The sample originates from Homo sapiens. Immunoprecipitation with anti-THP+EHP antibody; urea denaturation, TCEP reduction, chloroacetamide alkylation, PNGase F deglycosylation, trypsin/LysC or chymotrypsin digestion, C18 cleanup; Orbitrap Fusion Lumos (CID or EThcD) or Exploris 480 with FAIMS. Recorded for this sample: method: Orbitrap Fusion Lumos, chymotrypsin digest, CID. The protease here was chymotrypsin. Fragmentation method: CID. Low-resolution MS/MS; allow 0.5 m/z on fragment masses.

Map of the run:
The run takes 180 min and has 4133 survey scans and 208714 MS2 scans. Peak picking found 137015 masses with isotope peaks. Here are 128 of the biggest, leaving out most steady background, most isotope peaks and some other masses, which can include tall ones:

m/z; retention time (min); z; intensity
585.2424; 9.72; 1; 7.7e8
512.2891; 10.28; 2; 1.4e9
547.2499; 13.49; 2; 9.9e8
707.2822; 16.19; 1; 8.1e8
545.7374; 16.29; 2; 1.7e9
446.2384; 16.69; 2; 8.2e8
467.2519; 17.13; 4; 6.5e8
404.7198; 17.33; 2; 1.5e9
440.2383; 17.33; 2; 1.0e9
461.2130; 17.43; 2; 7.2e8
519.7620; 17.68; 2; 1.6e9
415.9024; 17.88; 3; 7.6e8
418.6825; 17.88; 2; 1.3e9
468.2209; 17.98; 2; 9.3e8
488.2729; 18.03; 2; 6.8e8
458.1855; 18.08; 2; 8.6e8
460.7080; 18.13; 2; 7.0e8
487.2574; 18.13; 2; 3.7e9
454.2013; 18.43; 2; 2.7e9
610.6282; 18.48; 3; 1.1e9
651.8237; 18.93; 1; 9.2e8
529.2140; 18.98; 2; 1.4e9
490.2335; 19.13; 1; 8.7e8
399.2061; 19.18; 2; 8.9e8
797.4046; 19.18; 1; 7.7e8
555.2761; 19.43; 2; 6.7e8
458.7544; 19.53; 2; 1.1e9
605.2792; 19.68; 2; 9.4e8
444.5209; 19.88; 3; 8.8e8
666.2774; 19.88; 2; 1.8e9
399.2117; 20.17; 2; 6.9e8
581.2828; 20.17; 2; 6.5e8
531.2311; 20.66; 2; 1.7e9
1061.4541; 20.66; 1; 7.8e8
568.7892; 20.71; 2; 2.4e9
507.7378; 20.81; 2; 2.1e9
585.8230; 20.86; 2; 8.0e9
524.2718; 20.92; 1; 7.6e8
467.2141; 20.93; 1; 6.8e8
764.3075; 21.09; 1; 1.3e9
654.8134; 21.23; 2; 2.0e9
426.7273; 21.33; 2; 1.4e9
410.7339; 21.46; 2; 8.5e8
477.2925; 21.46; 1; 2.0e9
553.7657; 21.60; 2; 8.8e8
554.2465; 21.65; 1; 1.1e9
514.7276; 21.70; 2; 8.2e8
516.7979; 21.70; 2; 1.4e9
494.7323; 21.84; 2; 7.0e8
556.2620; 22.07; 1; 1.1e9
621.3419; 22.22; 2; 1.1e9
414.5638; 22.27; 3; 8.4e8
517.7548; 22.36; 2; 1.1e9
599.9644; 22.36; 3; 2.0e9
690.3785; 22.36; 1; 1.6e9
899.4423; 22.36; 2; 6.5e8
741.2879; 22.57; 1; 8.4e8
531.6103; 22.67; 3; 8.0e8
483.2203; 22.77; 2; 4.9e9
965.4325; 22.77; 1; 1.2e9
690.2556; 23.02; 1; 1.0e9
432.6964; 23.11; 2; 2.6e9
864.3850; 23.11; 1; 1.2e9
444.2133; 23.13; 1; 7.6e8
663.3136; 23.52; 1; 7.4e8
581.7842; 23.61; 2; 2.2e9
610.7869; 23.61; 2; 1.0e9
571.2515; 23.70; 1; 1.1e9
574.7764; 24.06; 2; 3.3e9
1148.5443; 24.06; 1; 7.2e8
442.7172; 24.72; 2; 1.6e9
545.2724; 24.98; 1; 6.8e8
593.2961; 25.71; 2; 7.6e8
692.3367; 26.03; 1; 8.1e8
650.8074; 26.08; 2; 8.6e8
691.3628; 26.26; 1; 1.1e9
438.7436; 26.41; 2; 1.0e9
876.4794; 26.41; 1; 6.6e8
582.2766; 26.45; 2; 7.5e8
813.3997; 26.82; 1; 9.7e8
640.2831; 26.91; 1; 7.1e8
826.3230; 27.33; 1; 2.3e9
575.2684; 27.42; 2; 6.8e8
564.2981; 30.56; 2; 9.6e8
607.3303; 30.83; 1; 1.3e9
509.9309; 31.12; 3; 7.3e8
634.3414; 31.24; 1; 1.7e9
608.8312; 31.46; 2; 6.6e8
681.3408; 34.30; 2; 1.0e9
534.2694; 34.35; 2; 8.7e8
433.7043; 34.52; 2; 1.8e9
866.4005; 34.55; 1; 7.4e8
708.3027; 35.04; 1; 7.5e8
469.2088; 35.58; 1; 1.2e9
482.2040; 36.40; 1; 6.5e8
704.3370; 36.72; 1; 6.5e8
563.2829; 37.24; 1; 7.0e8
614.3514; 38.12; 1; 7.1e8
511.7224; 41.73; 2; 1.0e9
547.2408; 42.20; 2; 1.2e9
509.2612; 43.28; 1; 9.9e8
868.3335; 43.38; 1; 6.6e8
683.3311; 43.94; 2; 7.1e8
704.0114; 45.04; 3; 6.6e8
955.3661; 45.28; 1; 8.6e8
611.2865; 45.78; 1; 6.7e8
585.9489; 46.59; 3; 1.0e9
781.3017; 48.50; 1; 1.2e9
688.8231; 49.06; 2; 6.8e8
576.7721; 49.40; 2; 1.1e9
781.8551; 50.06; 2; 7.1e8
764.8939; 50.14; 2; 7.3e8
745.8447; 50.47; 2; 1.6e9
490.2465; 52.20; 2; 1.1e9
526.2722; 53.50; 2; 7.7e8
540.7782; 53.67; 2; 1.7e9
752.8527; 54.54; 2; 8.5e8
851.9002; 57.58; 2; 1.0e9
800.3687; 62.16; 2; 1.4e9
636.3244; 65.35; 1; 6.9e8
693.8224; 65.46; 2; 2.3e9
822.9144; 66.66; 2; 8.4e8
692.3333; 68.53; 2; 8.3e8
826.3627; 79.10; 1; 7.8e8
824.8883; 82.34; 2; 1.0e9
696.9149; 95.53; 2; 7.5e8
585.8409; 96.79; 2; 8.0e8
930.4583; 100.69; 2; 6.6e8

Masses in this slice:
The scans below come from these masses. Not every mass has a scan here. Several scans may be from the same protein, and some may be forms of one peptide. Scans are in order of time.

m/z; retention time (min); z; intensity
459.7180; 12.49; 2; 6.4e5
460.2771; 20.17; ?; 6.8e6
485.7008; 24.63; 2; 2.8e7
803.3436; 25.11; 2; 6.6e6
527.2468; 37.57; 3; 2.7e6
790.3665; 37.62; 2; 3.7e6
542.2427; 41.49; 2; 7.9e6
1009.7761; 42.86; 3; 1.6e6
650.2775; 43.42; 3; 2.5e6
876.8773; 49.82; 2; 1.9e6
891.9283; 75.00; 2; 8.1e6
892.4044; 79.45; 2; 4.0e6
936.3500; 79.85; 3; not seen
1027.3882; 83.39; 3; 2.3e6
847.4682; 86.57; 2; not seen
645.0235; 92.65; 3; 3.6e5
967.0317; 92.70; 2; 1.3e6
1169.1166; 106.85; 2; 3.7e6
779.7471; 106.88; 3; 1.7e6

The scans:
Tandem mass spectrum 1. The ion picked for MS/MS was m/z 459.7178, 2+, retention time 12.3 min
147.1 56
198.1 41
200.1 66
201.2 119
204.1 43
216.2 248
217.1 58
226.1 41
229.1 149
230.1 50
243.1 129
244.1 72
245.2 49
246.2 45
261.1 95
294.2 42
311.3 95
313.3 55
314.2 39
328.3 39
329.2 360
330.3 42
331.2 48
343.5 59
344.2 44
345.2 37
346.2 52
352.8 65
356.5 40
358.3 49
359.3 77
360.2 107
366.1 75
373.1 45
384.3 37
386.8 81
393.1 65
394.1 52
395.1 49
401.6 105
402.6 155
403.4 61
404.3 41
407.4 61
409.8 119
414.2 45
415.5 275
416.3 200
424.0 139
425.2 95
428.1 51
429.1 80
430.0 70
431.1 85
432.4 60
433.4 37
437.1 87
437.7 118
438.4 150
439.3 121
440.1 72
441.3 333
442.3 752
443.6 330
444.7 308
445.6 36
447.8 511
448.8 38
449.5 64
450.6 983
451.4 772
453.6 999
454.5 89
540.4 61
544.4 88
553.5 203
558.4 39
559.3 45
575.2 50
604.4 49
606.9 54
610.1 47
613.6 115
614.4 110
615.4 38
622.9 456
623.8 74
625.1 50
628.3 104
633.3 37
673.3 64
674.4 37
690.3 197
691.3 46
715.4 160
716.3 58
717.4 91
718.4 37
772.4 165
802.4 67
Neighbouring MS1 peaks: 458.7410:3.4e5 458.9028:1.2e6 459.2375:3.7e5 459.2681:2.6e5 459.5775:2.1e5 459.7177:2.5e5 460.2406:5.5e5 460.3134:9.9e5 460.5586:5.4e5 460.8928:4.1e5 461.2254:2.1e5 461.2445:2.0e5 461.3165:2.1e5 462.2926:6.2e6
Rank 1: DLDRQSGQ 0.98
Peak annotations: y(1) = 147.1; y(2) = 204.1; y(5) = 575.2; y(6) = 690.3; y(7)++ = 402.6; b(2) = 229.1; b(3) = 344.2; b(5) = 628.3; b(6) = 715.4; b(7) = 772.4; a(2) = 201.2; precursor-H2O++ = 450.6; y(6) isotope = 691.3; b(6) isotope = 716.3

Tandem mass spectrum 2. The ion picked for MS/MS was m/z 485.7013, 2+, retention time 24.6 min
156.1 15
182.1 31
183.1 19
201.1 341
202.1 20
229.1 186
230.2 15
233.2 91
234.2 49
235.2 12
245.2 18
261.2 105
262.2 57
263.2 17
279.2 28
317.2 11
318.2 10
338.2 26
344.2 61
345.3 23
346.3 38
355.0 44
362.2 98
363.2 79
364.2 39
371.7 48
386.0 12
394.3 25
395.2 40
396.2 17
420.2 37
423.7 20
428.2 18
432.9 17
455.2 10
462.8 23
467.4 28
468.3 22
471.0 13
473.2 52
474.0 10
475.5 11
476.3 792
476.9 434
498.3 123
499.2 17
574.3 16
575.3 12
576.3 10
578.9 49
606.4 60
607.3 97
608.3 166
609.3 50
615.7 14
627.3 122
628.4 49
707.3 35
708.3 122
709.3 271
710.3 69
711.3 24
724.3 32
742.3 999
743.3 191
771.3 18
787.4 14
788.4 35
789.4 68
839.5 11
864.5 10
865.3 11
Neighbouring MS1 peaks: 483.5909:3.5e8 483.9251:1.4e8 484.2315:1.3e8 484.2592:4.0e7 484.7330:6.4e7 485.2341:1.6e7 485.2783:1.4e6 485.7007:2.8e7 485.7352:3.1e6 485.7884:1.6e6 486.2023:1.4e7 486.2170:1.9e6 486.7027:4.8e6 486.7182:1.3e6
Rank 1: DIDEC[Carbamidomethyl]RY 0.98
Peak annotations: y(1) = 182.1; y(2) = 338.2; y(3) = 498.3; y(4) = 627.3; y(5) = 742.3; y(5)++ = 371.7; b(2) = 229.1; b(3) = 344.2; b(4) = 473.2; b(6) = 789.4; y(5)-H2O = 724.3; a(2) = 201.1; precursor-H2O++ = 476.3; b(4) isotope = 474.0; y(3) isotope = 499.2; y(4) isotope = 628.4; y(5) isotope = 743.3

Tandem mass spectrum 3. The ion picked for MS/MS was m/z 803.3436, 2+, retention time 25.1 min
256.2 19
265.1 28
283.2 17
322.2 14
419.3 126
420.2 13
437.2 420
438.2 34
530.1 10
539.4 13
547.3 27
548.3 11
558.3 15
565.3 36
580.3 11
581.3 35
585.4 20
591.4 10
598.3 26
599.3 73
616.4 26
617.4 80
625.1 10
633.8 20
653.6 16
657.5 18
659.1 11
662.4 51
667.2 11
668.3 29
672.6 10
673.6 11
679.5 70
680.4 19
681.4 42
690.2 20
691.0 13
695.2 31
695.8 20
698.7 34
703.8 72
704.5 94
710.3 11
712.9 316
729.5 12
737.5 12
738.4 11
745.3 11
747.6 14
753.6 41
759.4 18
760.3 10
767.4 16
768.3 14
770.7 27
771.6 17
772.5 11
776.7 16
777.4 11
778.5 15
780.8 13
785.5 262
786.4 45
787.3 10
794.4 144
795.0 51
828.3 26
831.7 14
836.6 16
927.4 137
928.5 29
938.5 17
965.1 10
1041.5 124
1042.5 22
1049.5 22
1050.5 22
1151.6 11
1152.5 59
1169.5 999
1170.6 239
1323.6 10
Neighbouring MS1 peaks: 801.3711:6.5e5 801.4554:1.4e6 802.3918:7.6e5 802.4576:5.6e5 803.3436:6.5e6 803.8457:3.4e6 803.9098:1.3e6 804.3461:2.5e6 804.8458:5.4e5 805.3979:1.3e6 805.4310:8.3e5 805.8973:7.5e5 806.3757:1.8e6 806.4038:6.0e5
Rank 1: LC[Carbamidomethyl]QHEC[Carbamidomethyl]VNQPGTY 0.99
Peak annotations: y(4) = 437.2; y(5) = 565.3; b(5) = 668.3; b(6) = 828.3; b(7) = 927.4; b(8) = 1041.5; b(9) = 1169.5; b(12)++ = 712.9; y(2)-H2O = 265.1; y(4)-H2O = 419.3; y(5)-H2O = 547.3; y(9)-H2O = 1049.5; b(9)-NH3 = 1152.5; precursor-H2O++ = 794.4; y(4)-H2O isotope = 420.2; y(4) isotope = 438.2; b(7) isotope = 928.5; b(8) isotope = 1042.5; b(9) isotope = 1170.6

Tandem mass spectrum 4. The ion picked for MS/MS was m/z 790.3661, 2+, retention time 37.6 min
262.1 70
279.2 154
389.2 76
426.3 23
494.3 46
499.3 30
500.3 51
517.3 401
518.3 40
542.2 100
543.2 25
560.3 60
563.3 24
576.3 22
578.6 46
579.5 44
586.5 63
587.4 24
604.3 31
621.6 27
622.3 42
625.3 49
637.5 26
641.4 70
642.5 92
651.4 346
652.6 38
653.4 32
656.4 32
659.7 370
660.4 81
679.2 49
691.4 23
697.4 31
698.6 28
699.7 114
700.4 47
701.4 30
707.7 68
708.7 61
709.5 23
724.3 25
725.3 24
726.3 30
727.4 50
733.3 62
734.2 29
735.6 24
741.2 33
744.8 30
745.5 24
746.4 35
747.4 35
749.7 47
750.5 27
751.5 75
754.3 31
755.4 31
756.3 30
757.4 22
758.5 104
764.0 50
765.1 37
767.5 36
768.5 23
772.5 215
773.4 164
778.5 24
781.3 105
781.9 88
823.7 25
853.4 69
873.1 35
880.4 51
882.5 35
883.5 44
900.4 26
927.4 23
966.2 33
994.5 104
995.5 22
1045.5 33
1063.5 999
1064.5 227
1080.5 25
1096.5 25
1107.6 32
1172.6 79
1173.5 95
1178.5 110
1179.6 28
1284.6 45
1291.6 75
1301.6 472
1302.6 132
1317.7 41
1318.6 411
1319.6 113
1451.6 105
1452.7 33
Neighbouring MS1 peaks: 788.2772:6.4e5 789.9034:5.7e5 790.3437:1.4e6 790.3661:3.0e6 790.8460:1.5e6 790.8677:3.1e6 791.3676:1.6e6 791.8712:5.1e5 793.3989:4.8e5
Rank 1: KC[Carbamidomethyl]IDPIRC[Carbamidomethyl]EEPY 0.99
Peak annotations: y(2) = 279.2; y(5) = 697.4; y(6) = 853.4; y(8) = 1063.5; y(9) = 1178.5; y(10) = 1291.6; y(11) = 1451.6; b(4) = 517.3; b(6) = 727.4; b(7) = 883.5; b(9) = 1172.6; b(10) = 1301.6; b(10)++ = 651.4; y(5)-H2O = 679.2; y(8)-H2O = 1045.5; b(4)-H2O = 499.3; b(4)-NH3 = 500.3; b(10)-NH3 = 1284.6; b(10)-H2O++ = 642.5; precursor-H2O++ = 781.3; b(4) isotope = 518.3; y(8) isotope = 1064.5; y(9) isotope = 1179.6; b(10) isotope = 1302.6; y(11) isotope = 1452.7

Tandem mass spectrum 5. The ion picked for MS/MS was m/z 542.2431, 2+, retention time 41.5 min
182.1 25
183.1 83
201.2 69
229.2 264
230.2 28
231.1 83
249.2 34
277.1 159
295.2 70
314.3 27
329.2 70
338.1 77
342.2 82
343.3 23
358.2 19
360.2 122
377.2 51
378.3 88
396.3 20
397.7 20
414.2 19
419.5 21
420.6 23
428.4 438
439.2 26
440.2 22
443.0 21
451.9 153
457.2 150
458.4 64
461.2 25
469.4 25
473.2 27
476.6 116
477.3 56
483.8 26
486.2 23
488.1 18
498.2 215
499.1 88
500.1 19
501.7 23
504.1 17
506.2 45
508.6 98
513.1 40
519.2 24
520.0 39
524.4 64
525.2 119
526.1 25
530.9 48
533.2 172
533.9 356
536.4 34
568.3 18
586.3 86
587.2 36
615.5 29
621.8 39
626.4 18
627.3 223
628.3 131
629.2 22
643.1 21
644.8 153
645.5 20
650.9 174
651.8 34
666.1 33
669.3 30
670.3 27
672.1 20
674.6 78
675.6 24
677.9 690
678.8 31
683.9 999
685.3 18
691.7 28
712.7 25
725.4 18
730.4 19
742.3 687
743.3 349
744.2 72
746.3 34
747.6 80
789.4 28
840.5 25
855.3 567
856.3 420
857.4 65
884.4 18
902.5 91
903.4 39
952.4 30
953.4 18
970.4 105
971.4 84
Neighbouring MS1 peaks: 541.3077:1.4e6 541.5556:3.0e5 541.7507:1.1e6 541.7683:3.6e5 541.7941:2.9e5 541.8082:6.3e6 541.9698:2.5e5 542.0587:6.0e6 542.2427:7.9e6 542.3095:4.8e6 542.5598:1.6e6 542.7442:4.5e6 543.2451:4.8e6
Against scan 2, the neutral mass is about 113.08 Da heavier. The peaks in common include that scan's y(1), y(2), y(3), y(4) and y(5). Moved by the same mass, divided by the ion's charge: that scan's b(2) to 342.2 (b(3) here), b(3) to 457.2 (b(4) here), b(4) to 586.3 (b(5) here), b(6) to 902.5 (b(7) here), y(5)++ to 428.4 (y(6)++ here).
Rank 1: LDIDEC[Carbamidomethyl]RY 0.99
Peak annotations: y(1) = 182.1; y(2) = 338.1; y(3) = 498.2; y(4) = 627.3; y(5) = 742.3; y(6) = 855.3; y(6)++ = 428.4; y(7) = 970.4; b(2) = 229.2; b(3) = 342.2; b(4) = 457.2; b(5) = 586.3; b(6) = 746.3; b(7) = 902.5; b(7)++ = 451.9; y(7)-H2O = 952.4; b(4)-H2O = 439.2; b(5)-H2O = 568.3; b(7)-H2O = 884.4; a(2) = 201.2; precursor-H2O++ = 533.2; b(4) isotope = 458.4; y(3) isotope = 499.1; b(5) isotope = 587.2; y(5) isotope = 743.3; b(7) isotope = 903.4

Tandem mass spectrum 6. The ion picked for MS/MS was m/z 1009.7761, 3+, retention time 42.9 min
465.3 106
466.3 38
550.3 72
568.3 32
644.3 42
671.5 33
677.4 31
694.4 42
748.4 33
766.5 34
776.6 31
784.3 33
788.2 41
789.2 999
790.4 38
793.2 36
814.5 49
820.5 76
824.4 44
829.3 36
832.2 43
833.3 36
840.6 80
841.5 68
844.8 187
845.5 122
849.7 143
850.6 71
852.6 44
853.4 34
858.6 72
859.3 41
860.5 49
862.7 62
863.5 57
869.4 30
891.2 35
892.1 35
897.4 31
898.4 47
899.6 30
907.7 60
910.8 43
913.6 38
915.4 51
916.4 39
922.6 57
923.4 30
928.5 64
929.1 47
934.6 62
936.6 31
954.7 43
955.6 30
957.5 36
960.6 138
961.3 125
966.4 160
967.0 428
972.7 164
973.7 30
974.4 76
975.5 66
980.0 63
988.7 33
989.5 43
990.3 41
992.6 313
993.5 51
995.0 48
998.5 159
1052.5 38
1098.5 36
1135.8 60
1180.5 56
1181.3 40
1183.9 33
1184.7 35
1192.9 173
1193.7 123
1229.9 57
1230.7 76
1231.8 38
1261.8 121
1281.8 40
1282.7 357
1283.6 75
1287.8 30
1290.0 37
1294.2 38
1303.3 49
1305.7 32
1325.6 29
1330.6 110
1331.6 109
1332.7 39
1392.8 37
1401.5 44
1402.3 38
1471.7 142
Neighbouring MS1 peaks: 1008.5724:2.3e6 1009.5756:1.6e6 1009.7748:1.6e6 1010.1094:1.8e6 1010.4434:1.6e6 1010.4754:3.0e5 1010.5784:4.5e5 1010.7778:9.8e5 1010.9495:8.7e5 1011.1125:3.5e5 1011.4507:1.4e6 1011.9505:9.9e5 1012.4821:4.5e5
Rank 1: ILLDDNRSC[Carbamidomethyl]QDINEC[Carbamidomethyl]EHRN[Deamidated]HTC[Carbamidomethyl]NL 0.45; else ILLDDNRSC[Carbamidomethyl]QDINEC[Carbamidomethyl]EHRNHTC[Carbamidomethyl]N[Deamidated]L 0.15
Localization is not certain.
Peak annotations, assuming the first: y(5) = 644.3; y(7) = 915.4; y(8) = 1052.5; y(13)++ = 849.7; b(11) = 1330.6; b(19)++ = 1192.9; b(23)+++ or y(23)-H2O+++ = 966.4; b(11) isotope = 1331.6

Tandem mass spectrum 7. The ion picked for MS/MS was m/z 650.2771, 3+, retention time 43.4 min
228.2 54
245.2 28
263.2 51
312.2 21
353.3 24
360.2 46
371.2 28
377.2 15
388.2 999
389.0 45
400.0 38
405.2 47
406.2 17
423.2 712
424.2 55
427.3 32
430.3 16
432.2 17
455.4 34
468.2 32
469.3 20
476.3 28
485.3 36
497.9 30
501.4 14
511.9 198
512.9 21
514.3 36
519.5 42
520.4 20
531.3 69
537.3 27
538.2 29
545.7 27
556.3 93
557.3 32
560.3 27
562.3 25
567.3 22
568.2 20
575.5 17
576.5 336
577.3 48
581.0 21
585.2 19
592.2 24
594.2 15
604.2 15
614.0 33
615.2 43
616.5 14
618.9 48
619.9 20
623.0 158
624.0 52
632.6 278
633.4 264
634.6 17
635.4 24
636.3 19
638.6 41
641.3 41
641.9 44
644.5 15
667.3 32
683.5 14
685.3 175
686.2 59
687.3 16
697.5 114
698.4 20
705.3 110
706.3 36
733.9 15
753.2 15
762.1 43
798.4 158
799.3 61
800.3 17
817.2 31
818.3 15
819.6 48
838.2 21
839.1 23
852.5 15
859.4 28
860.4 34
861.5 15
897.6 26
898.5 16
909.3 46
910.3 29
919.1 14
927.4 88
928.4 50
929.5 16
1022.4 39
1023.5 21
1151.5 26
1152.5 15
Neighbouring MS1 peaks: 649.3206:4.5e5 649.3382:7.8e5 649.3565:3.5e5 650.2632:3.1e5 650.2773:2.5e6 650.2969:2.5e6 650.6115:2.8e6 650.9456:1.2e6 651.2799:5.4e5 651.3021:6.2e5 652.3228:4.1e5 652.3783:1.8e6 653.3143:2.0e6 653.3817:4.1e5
Rank 1: IC[Carbamidomethyl]RC[Carbamidomethyl]DPGYELEEDGVH 0.99
Peak annotations: y(3) = 312.2; y(4) = 427.3; y(5) = 556.3; y(6) = 685.3; y(7) = 798.4; y(8) = 927.4; y(11)++ = 623.0; b(5) = 705.3; b(7) = 859.4; b(8) = 1022.4; b(8)++ = 511.9; b(9) = 1151.5; b(9)++ = 576.5; b(10)++ = 632.6; b(11)++ = 697.5; y(5)-H2O = 538.2; y(5) isotope = 557.3; y(6) isotope = 686.2; b(5) isotope = 706.3; y(7) isotope = 799.3; y(8) isotope = 928.4; b(8) isotope = 1023.5; b(9) isotope = 1152.5

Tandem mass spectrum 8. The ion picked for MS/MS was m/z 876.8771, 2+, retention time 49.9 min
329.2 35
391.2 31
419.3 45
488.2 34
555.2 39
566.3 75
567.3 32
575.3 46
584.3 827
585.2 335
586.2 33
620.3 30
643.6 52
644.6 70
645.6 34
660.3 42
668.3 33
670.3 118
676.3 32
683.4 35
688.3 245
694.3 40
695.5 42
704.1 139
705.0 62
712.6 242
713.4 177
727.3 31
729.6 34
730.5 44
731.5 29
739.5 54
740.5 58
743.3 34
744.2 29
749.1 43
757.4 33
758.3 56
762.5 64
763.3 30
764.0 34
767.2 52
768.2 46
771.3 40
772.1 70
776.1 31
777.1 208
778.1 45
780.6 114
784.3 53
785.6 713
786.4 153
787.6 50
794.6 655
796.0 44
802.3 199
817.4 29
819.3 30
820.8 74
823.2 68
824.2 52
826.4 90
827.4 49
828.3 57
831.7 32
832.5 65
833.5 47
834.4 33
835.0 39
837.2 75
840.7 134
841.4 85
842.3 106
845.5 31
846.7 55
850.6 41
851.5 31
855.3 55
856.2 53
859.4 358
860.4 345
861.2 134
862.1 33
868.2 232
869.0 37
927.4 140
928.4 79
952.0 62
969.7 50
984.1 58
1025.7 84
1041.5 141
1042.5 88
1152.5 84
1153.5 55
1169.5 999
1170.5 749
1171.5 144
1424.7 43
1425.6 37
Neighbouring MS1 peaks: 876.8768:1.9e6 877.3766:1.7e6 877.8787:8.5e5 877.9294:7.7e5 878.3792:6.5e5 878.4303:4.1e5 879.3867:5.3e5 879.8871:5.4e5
Relative to scan 3, this peptide measures about 147.07 Da heavier. Shared peaks include scan 3's b(5), b(6), b(7), b(8) and b(9). Shifted by that mass: scan 3's y(4) to 584.3 (y(5) here).
Rank 1: LC[Carbamidomethyl]QHEC[Carbamidomethyl]VNQPGTYF 0.99
Peak annotations: y(2) = 329.2; y(5) = 584.3; y(7) = 826.4; b(5) = 668.3; b(6) = 828.3; b(7) = 927.4; b(8) = 1041.5; b(9) = 1169.5; b(12) = 1424.7; b(13)++ = 794.6; y(5)-H2O = 566.3; y(6)-H2O = 694.3; b(9)-NH3 = 1152.5; precursor-H2O++ = 868.2; y(5) isotope = 585.2; y(7) isotope = 827.4; b(7) isotope = 928.4; b(8) isotope = 1042.5; b(9)-NH3 isotope = 1153.5; b(9) isotope = 1170.5; b(12) isotope = 1425.6

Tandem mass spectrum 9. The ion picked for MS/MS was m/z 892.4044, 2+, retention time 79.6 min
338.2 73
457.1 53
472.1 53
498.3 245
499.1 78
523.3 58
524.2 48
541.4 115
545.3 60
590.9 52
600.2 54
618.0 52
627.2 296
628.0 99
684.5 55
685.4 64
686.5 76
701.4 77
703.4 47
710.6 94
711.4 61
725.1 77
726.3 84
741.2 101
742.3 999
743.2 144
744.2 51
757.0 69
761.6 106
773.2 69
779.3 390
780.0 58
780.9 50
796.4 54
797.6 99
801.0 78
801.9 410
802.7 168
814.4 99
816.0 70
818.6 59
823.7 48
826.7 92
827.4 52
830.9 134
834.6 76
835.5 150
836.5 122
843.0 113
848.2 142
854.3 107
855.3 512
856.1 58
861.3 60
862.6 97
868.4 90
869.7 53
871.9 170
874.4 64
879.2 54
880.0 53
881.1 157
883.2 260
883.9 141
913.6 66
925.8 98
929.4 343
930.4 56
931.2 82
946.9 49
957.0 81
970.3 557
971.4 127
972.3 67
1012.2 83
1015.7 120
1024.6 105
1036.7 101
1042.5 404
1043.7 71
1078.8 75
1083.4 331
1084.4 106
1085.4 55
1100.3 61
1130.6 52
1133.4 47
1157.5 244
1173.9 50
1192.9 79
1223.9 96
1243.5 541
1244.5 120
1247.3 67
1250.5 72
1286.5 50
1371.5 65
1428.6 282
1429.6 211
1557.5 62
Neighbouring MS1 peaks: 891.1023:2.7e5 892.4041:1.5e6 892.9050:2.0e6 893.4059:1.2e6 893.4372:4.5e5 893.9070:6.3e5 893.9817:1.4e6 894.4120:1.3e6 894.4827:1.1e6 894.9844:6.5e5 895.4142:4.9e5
Relative to scan 5, the neutral mass is about 700.32 Da heavier. The peaks in common include that scan's y(3), y(4), y(5), y(6) and y(7). Moved by the same mass, divided by the ion's charge: scan 5's b(2) to 929.4 (b(8) here), b(3) to 1042.5 (b(9) here), b(4) to 1157.5 (b(10) here), b(5) to 1286.5 (b(11) here), b(7)++ to 801.9 (b(13)++ here).
Rank 1: LLEGQC[Carbamidomethyl]LDIDEC[Carbamidomethyl]RY 0.99
Peak annotations: y(3) = 498.3; y(4) = 627.2; y(5) = 742.3; y(6) = 855.3; y(7) = 970.3; y(8) = 1083.4; y(9) = 1243.5; y(10) = 1371.5; y(10)++ = 686.5; y(12) = 1557.5; y(12)++ = 779.3; b(5) = 541.4; b(6) = 701.4; b(7) = 814.4; b(8) = 929.4; b(9) = 1042.5; b(10) = 1157.5; b(11) = 1286.5; b(13)++ = 801.9; b(5)-H2O = 523.3; b(7)-H2O = 796.4; y(11) or b(12)-H2O = 1428.6; precursor-H2O++ = 883.2; y(3) isotope = 499.1; y(4) isotope = 628.0; y(5) isotope = 743.2; y(6) isotope = 856.1; b(8) isotope = 930.4; y(7) isotope = 971.4; b(9) isotope = 1043.7; y(8) isotope = 1084.4; y(9) isotope = 1244.5

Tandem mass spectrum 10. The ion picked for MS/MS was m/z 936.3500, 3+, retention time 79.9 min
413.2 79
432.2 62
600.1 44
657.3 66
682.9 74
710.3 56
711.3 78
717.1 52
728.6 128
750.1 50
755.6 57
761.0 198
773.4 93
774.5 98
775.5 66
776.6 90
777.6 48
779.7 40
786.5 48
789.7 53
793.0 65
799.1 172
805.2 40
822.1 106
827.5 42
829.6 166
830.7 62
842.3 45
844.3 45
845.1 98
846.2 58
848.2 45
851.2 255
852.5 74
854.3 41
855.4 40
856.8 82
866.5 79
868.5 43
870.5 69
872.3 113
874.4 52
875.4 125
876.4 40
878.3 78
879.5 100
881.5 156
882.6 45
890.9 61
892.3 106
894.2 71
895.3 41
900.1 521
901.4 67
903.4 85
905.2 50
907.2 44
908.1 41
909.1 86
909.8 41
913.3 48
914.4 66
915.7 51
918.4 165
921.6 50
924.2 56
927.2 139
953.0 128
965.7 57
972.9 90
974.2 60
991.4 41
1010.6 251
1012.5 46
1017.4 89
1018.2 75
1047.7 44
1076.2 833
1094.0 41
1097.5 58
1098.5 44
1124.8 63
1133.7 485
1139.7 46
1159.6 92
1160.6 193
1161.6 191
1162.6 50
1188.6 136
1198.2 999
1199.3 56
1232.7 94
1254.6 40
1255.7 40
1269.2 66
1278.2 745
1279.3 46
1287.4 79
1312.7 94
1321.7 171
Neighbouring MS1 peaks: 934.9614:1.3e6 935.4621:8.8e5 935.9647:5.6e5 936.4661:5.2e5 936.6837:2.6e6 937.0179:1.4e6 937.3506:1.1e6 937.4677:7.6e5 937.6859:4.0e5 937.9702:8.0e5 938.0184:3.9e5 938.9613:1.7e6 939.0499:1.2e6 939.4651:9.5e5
Rank 1: RC[Carbamidomethyl]DPGYELEEDGVHC[Carbamidomethyl]SDMDEC[Carbamidomethyl]SF 0.99
Peak annotations: y(3) = 413.2; y(5) = 657.3; y(7) = 903.4; y(10) = 1287.4; y(20)++ = 1188.6; b(3) = 432.2; b(7) = 878.3; b(8) = 991.4; b(13)++ = 761.0; b(14)++ = 829.6; b(16)++ = 953.0; b(17)++ = 1010.6; b(18)++ = 1076.2; b(19)++ = 1133.7; b(20)++ = 1198.2; b(20)+++ = 799.1; b(21)++ = 1278.2; b(22)++ = 1321.7; b(22)+++ = 881.5; b(22)-H2O++ = 1312.7; y(15)-H2O++ or b(15)-H2O++ = 900.1; y(15)++ or b(15)++ = 909.1

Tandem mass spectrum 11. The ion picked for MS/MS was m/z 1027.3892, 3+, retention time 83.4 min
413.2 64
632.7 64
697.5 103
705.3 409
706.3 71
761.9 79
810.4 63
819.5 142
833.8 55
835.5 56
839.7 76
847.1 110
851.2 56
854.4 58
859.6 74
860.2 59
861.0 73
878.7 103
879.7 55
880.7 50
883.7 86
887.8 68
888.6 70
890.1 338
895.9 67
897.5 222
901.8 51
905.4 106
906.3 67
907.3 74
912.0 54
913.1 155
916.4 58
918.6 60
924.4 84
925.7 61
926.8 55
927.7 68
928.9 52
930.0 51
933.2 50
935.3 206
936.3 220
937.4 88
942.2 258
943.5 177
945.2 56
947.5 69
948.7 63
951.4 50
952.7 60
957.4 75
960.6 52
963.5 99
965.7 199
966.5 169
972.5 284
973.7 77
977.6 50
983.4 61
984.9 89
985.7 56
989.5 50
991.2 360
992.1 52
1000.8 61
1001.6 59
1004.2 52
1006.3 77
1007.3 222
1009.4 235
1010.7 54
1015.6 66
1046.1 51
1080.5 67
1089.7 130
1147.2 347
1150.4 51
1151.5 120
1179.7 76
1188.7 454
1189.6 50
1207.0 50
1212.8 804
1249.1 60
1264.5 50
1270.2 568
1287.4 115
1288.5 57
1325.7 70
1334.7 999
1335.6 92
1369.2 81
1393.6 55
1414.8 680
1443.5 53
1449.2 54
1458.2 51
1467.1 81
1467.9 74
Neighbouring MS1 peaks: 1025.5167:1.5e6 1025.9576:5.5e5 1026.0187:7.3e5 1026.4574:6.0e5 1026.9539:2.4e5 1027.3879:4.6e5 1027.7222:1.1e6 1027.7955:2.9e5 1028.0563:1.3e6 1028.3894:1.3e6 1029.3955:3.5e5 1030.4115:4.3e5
Compared with scan 10, the neutral mass is about 273.12 Da heavier. Recurring here: that scan's y(10) and y(20)++. Shifted by that mass, divided by the ion's charge: scan 10's b(3) to 705.3 (b(5) here), b(7) to 1151.5 (b(9) here), b(8) to 1264.5 (b(10) here), b(13)++ to 897.5 (b(15)++ here), b(16)++ to 1089.7 (b(18)++ here).
Rank 1: IC[Carbamidomethyl]RC[Carbamidomethyl]DPGYELEEDGVHC[Carbamidomethyl]SDMDEC[Carbamidomethyl]SF 0.99
Peak annotations: y(9) = 1150.4; y(10) = 1287.4; y(12) = 1443.5; y(16)++ = 965.7; y(20)++ = 1188.7; b(5) = 705.3; b(9) = 1151.5; b(10) = 1264.5; b(11) = 1393.6; b(11)++ = 697.5; b(12)++ = 761.9; b(13)++ = 819.5; b(15)++ = 897.5; b(17)++ = 1046.1; b(18)++ = 1089.7; b(19)++ = 1147.2; b(20)++ = 1212.8; b(21)++ = 1270.2; b(21)+++ = 847.1; b(22)++ = 1334.7; b(22)+++ = 890.1; b(23)++ = 1414.8; b(23)+++ = 943.5; b(24)++ = 1458.2; b(24)+++ or y(8)-H2O = 972.5; b(5) isotope = 706.3; y(10) isotope = 1288.5

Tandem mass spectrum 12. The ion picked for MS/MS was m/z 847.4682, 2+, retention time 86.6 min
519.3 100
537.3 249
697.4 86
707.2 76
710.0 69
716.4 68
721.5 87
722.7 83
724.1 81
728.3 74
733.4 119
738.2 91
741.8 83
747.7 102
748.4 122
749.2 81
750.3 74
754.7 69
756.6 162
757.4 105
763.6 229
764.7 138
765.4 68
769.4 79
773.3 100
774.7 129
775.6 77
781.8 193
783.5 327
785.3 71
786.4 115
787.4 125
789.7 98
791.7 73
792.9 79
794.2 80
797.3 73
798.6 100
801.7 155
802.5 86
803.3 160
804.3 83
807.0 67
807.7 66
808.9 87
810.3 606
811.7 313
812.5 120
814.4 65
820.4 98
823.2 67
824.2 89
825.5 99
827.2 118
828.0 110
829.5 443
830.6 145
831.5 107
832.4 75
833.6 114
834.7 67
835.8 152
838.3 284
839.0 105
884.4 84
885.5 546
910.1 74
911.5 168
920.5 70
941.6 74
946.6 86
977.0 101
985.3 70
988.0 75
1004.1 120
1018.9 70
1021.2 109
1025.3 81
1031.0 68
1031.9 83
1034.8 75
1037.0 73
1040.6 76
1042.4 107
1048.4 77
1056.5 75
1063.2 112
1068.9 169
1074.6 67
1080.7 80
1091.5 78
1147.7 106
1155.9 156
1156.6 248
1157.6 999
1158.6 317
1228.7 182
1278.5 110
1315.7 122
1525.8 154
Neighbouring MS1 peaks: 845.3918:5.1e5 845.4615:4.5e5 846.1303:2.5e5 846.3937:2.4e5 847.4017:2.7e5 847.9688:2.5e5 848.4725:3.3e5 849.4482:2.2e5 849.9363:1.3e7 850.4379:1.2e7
Rank 1: APPLSAPNYPTISRPL 0.99
Peak annotations: y(7) = 783.5; y(8) = 946.6; y(10) = 1157.6; y(11) = 1228.7; y(12) = 1315.7; y(14) = 1525.8; y(14)++ = 763.6; y(15)++ = 811.7; b(6) = 537.3; b(8) = 748.4; b(9) = 911.5; b(6)-H2O = 519.3; b(11)-H2O = 1091.5; y(10) isotope = 1158.6

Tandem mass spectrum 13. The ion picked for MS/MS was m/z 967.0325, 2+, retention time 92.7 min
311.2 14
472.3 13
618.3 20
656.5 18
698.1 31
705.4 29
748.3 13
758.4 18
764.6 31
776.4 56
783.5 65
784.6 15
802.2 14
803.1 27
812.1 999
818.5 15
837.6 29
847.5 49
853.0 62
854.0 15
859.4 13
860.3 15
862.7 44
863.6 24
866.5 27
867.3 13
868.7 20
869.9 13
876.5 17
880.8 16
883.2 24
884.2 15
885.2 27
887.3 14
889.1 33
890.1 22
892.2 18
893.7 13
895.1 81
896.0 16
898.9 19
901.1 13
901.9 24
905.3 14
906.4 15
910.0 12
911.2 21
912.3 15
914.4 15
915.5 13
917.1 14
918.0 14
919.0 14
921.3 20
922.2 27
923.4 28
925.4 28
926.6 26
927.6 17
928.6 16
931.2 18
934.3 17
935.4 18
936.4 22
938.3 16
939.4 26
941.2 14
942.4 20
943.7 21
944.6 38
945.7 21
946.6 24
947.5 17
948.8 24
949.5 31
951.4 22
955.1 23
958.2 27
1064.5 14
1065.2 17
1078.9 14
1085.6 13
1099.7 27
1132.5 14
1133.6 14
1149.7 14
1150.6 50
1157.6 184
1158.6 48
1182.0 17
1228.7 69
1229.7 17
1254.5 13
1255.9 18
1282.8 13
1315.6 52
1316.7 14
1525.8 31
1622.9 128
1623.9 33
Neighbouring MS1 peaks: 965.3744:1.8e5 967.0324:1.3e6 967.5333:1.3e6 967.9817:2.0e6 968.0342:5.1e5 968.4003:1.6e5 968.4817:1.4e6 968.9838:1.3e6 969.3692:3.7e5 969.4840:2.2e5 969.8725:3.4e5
Compared with scan 12, the neutral mass is about 239.13 Da heavier. Recurring here: scan 12's y(7), y(8), y(10), y(11), y(12), y(14) and y(15)++. Shifted by that mass, divided by the ion's charge: that scan's b(6) to 776.4 (b(9) here), b(9) to 1150.6 (b(12) here), y(14)++ to 883.2 (y(17)++ here).
Rank 1: PAAAPPLSAPNYPTISRPL 0.99
Peak annotations: y(7) = 783.5; y(8) = 946.6; y(10) = 1157.6; y(11) = 1228.7; y(12) = 1315.6; y(14) = 1525.8; y(15) = 1622.9; y(15)++ = 812.1; y(16)++ = 847.5; y(17)++ = 883.2; b(7) = 618.3; b(8) = 705.4; b(9) = 776.4; b(12) = 1150.6; b(17)++ = 853.0; y(7) isotope = 784.6; y(8) isotope = 947.5; y(10) isotope = 1158.6; y(11) isotope = 1229.7; y(12) isotope = 1316.7; y(15) isotope = 1623.9

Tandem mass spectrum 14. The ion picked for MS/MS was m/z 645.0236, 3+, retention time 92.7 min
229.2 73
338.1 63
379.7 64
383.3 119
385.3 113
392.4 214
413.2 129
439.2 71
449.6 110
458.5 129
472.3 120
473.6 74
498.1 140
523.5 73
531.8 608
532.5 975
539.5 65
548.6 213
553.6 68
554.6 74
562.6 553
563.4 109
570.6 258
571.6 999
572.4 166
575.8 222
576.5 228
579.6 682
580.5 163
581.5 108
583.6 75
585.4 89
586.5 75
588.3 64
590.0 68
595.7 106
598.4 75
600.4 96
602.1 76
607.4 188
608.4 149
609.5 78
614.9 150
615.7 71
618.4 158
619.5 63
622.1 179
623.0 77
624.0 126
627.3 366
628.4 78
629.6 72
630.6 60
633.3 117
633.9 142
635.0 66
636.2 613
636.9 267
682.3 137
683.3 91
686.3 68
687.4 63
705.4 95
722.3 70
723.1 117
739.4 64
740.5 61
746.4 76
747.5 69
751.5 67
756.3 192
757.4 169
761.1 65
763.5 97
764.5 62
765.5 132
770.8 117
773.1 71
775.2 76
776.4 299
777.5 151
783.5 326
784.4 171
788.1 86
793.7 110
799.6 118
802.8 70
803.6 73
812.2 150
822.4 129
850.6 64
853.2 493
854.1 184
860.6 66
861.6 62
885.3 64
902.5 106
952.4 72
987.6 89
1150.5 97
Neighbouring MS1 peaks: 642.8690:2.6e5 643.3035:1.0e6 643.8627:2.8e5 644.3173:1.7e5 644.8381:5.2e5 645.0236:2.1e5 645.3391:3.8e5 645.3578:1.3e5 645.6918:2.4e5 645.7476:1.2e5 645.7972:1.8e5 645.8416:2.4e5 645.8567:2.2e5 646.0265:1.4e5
The same neutral mass as scan 13, in a different charge state and at about the same time. Shared peaks include that scan's b(7), b(8), b(9), b(12), b(17)++, y(7) and y(15)++.
Rank 1: PAAAPPLSAPNYPTISRPL 0.99
Peak annotations: y(2) = 229.2; y(3) = 385.3; y(4) = 472.3; y(5) = 585.4; y(6) = 686.3; y(7) = 783.5; y(7)++ = 392.4; y(10)++ = 579.6; y(11)++ = 614.9; y(14)++ = 763.5; y(15)++ = 812.2; b(7) = 618.4; b(8) = 705.4; b(9) = 776.4; b(11) = 987.6; b(12) = 1150.5; b(12)++ = 575.8; b(17)++ = 853.2; y(7)-H2O = 765.5; b(7)-H2O = 600.4; b(7) isotope = 619.5; b(9) isotope = 777.5; y(7) isotope = 784.4

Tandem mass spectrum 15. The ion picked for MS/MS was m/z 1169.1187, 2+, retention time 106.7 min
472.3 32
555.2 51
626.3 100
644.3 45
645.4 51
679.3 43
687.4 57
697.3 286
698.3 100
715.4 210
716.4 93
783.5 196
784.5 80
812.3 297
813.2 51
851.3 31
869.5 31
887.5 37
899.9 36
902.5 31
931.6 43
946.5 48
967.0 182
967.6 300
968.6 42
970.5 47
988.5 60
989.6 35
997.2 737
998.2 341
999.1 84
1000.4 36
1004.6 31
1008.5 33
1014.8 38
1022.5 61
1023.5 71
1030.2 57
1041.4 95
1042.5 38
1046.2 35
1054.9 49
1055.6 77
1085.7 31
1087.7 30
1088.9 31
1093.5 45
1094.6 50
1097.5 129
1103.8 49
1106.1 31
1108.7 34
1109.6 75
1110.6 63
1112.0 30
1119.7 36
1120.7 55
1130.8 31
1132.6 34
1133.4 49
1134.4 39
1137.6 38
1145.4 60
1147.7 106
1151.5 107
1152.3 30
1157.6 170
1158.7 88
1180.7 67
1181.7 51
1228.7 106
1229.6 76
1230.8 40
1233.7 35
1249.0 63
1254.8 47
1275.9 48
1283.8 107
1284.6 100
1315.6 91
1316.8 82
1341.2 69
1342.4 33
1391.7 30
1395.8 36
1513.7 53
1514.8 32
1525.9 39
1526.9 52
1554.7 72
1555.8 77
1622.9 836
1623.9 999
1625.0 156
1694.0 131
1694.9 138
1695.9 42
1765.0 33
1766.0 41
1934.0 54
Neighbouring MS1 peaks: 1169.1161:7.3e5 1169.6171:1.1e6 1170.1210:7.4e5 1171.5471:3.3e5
Against scan 13, this peptide measures about 404.17 Da heavier. Recurring here: scan 13's y(7), y(8), y(10), y(11), y(12), y(14) and y(15). Moved by the same mass: scan 13's b(7) to 1022.5 (b(11) here), b(8) to 1109.6 (b(12) here), b(9) to 1180.7 (b(13) here), b(12) to 1554.7 (b(16) here).
Rank 1: SGPYPAAAPPLSAPNYPTISRPL 0.99
Peak annotations: y(4) = 472.3; y(7) = 783.5; y(8) = 946.5; y(10) = 1157.6; y(11) = 1228.7; y(12) = 1315.6; y(14) = 1525.9; y(15) = 1622.9; y(16) = 1694.0; y(17) = 1765.0; y(19)++ = 967.0; y(21)++ = 1097.5; b(7) = 644.3; b(8) = 715.4; b(11) = 1022.5; b(12) = 1109.6; b(13) = 1180.7; b(15) = 1391.7; b(16) = 1554.7; b(6)-H2O = 555.2; b(7)-H2O = 626.3; b(8)-H2O = 697.3; b(11)-H2O = 1004.6; a(8) = 687.4; b(9) or y(15)++ = 812.3; b(8)-H2O isotope = 698.3; b(8) isotope = 716.4; y(7) isotope = 784.5; b(12) isotope = 1110.6; y(10) isotope = 1158.7; b(13) isotope = 1181.7; y(11) isotope = 1229.6; y(12) isotope = 1316.8; b(16) isotope = 1555.8; y(16) isotope = 1694.9; y(17) isotope = 1766.0

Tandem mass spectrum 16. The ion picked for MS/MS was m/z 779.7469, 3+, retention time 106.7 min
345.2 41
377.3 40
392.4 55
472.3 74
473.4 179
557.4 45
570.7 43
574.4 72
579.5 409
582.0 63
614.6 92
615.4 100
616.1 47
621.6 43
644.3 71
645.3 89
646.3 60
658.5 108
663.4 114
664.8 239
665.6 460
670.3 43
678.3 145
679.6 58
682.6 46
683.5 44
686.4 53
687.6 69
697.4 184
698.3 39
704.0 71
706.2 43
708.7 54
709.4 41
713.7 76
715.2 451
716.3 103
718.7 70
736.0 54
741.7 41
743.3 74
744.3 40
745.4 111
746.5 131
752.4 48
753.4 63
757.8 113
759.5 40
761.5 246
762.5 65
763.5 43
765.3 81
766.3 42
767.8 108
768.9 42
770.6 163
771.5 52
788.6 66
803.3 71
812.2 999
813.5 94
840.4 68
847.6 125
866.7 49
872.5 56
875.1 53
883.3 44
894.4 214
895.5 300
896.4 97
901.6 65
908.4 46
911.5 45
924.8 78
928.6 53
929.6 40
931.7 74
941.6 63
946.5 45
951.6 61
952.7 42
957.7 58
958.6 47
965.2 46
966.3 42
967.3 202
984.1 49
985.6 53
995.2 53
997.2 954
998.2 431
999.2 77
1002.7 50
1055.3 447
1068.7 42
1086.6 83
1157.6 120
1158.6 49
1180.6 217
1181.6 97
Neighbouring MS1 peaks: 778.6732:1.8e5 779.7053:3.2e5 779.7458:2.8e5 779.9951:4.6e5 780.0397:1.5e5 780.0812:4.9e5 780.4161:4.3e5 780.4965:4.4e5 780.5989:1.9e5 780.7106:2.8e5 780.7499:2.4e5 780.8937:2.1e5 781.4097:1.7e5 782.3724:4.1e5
Same neutral mass as scan 15, at another charge and at about the same time. The peaks in common include scan 15's b(7), b(8), b(13), y(4), y(8), y(10) and y(19)++.
Rank 1: SGPYPAAAPPLSAPNYPTISRPL 0.99
Peak annotations: y(4) = 472.3; y(6) = 686.4; y(8) = 946.5; y(10) = 1157.6; y(10)++ = 579.5; y(11)++ = 614.6; y(12)++ = 658.5; y(16)++ = 847.6; y(19)++ = 967.3; b(7) = 644.3; b(8) = 715.2; b(13) = 1180.6; b(21)++ = 1055.3; b(8)-H2O = 697.4; y(15)++ or b(9) = 812.2; b(8)-H2O isotope = 698.3; b(8) isotope = 716.3; y(10) isotope = 1158.6; b(13) isotope = 1181.6

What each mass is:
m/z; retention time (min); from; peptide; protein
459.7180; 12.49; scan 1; DLDRQSGQ; FBLN5
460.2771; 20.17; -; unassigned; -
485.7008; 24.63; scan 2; DIDEC[Carbamidomethyl]RY; FBLN5 (or a close relative)
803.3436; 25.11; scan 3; LC[Carbamidomethyl]QHEC[Carbamidomethyl]VNQPGTY; FBLN5
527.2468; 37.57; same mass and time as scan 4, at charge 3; KC[Carbamidomethyl]IDPIRC[Carbamidomethyl]EEPY; FBLN5
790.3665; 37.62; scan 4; KC[Carbamidomethyl]IDPIRC[Carbamidomethyl]EEPY; FBLN5
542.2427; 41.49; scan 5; LDIDEC[Carbamidomethyl]RY; FBLN5
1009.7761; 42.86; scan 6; ILLDDNRSC[Carbamidomethyl]QDINEC[Carbamidomethyl]EHRN[Deamidated]HTC[Carbamidomethyl]NL (only a guess); FBLN5, if the peptide is right
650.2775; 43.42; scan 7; IC[Carbamidomethyl]RC[Carbamidomethyl]DPGYELEEDGVH; FBLN5
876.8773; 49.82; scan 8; LC[Carbamidomethyl]QHEC[Carbamidomethyl]VNQPGTYF; FBLN5
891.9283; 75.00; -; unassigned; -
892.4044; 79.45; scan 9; LLEGQC[Carbamidomethyl]LDIDEC[Carbamidomethyl]RY; FBLN5
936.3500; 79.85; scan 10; RC[Carbamidomethyl]DPGYELEEDGVHC[Carbamidomethyl]SDMDEC[Carbamidomethyl]SF; FBLN5
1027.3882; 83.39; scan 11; IC[Carbamidomethyl]RC[Carbamidomethyl]DPGYELEEDGVHC[Carbamidomethyl]SDMDEC[Carbamidomethyl]SF; FBLN5
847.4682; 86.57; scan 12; APPLSAPNYPTISRPL; FBLN5
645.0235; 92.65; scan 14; PAAAPPLSAPNYPTISRPL; FBLN5
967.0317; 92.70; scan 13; PAAAPPLSAPNYPTISRPL; FBLN5
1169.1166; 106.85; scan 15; SGPYPAAAPPLSAPNYPTISRPL; FBLN5
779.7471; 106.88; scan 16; SGPYPAAAPPLSAPNYPTISRPL; FBLN5

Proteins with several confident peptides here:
- Scans 1, 2, 3, 4, 5, 7, 8, 9, 10, 11, 12, 13, 14, 15 and 16: 13 peptides of Fibulin-5 (FBLN5, Q9UBX5). These scans cover residues 32-39, 89-111, 161-174, 229-253, 257-270 and 313-324 of its 448 residues. 1 of the peptides could also come from a close relative. Scan 6 may belong here too.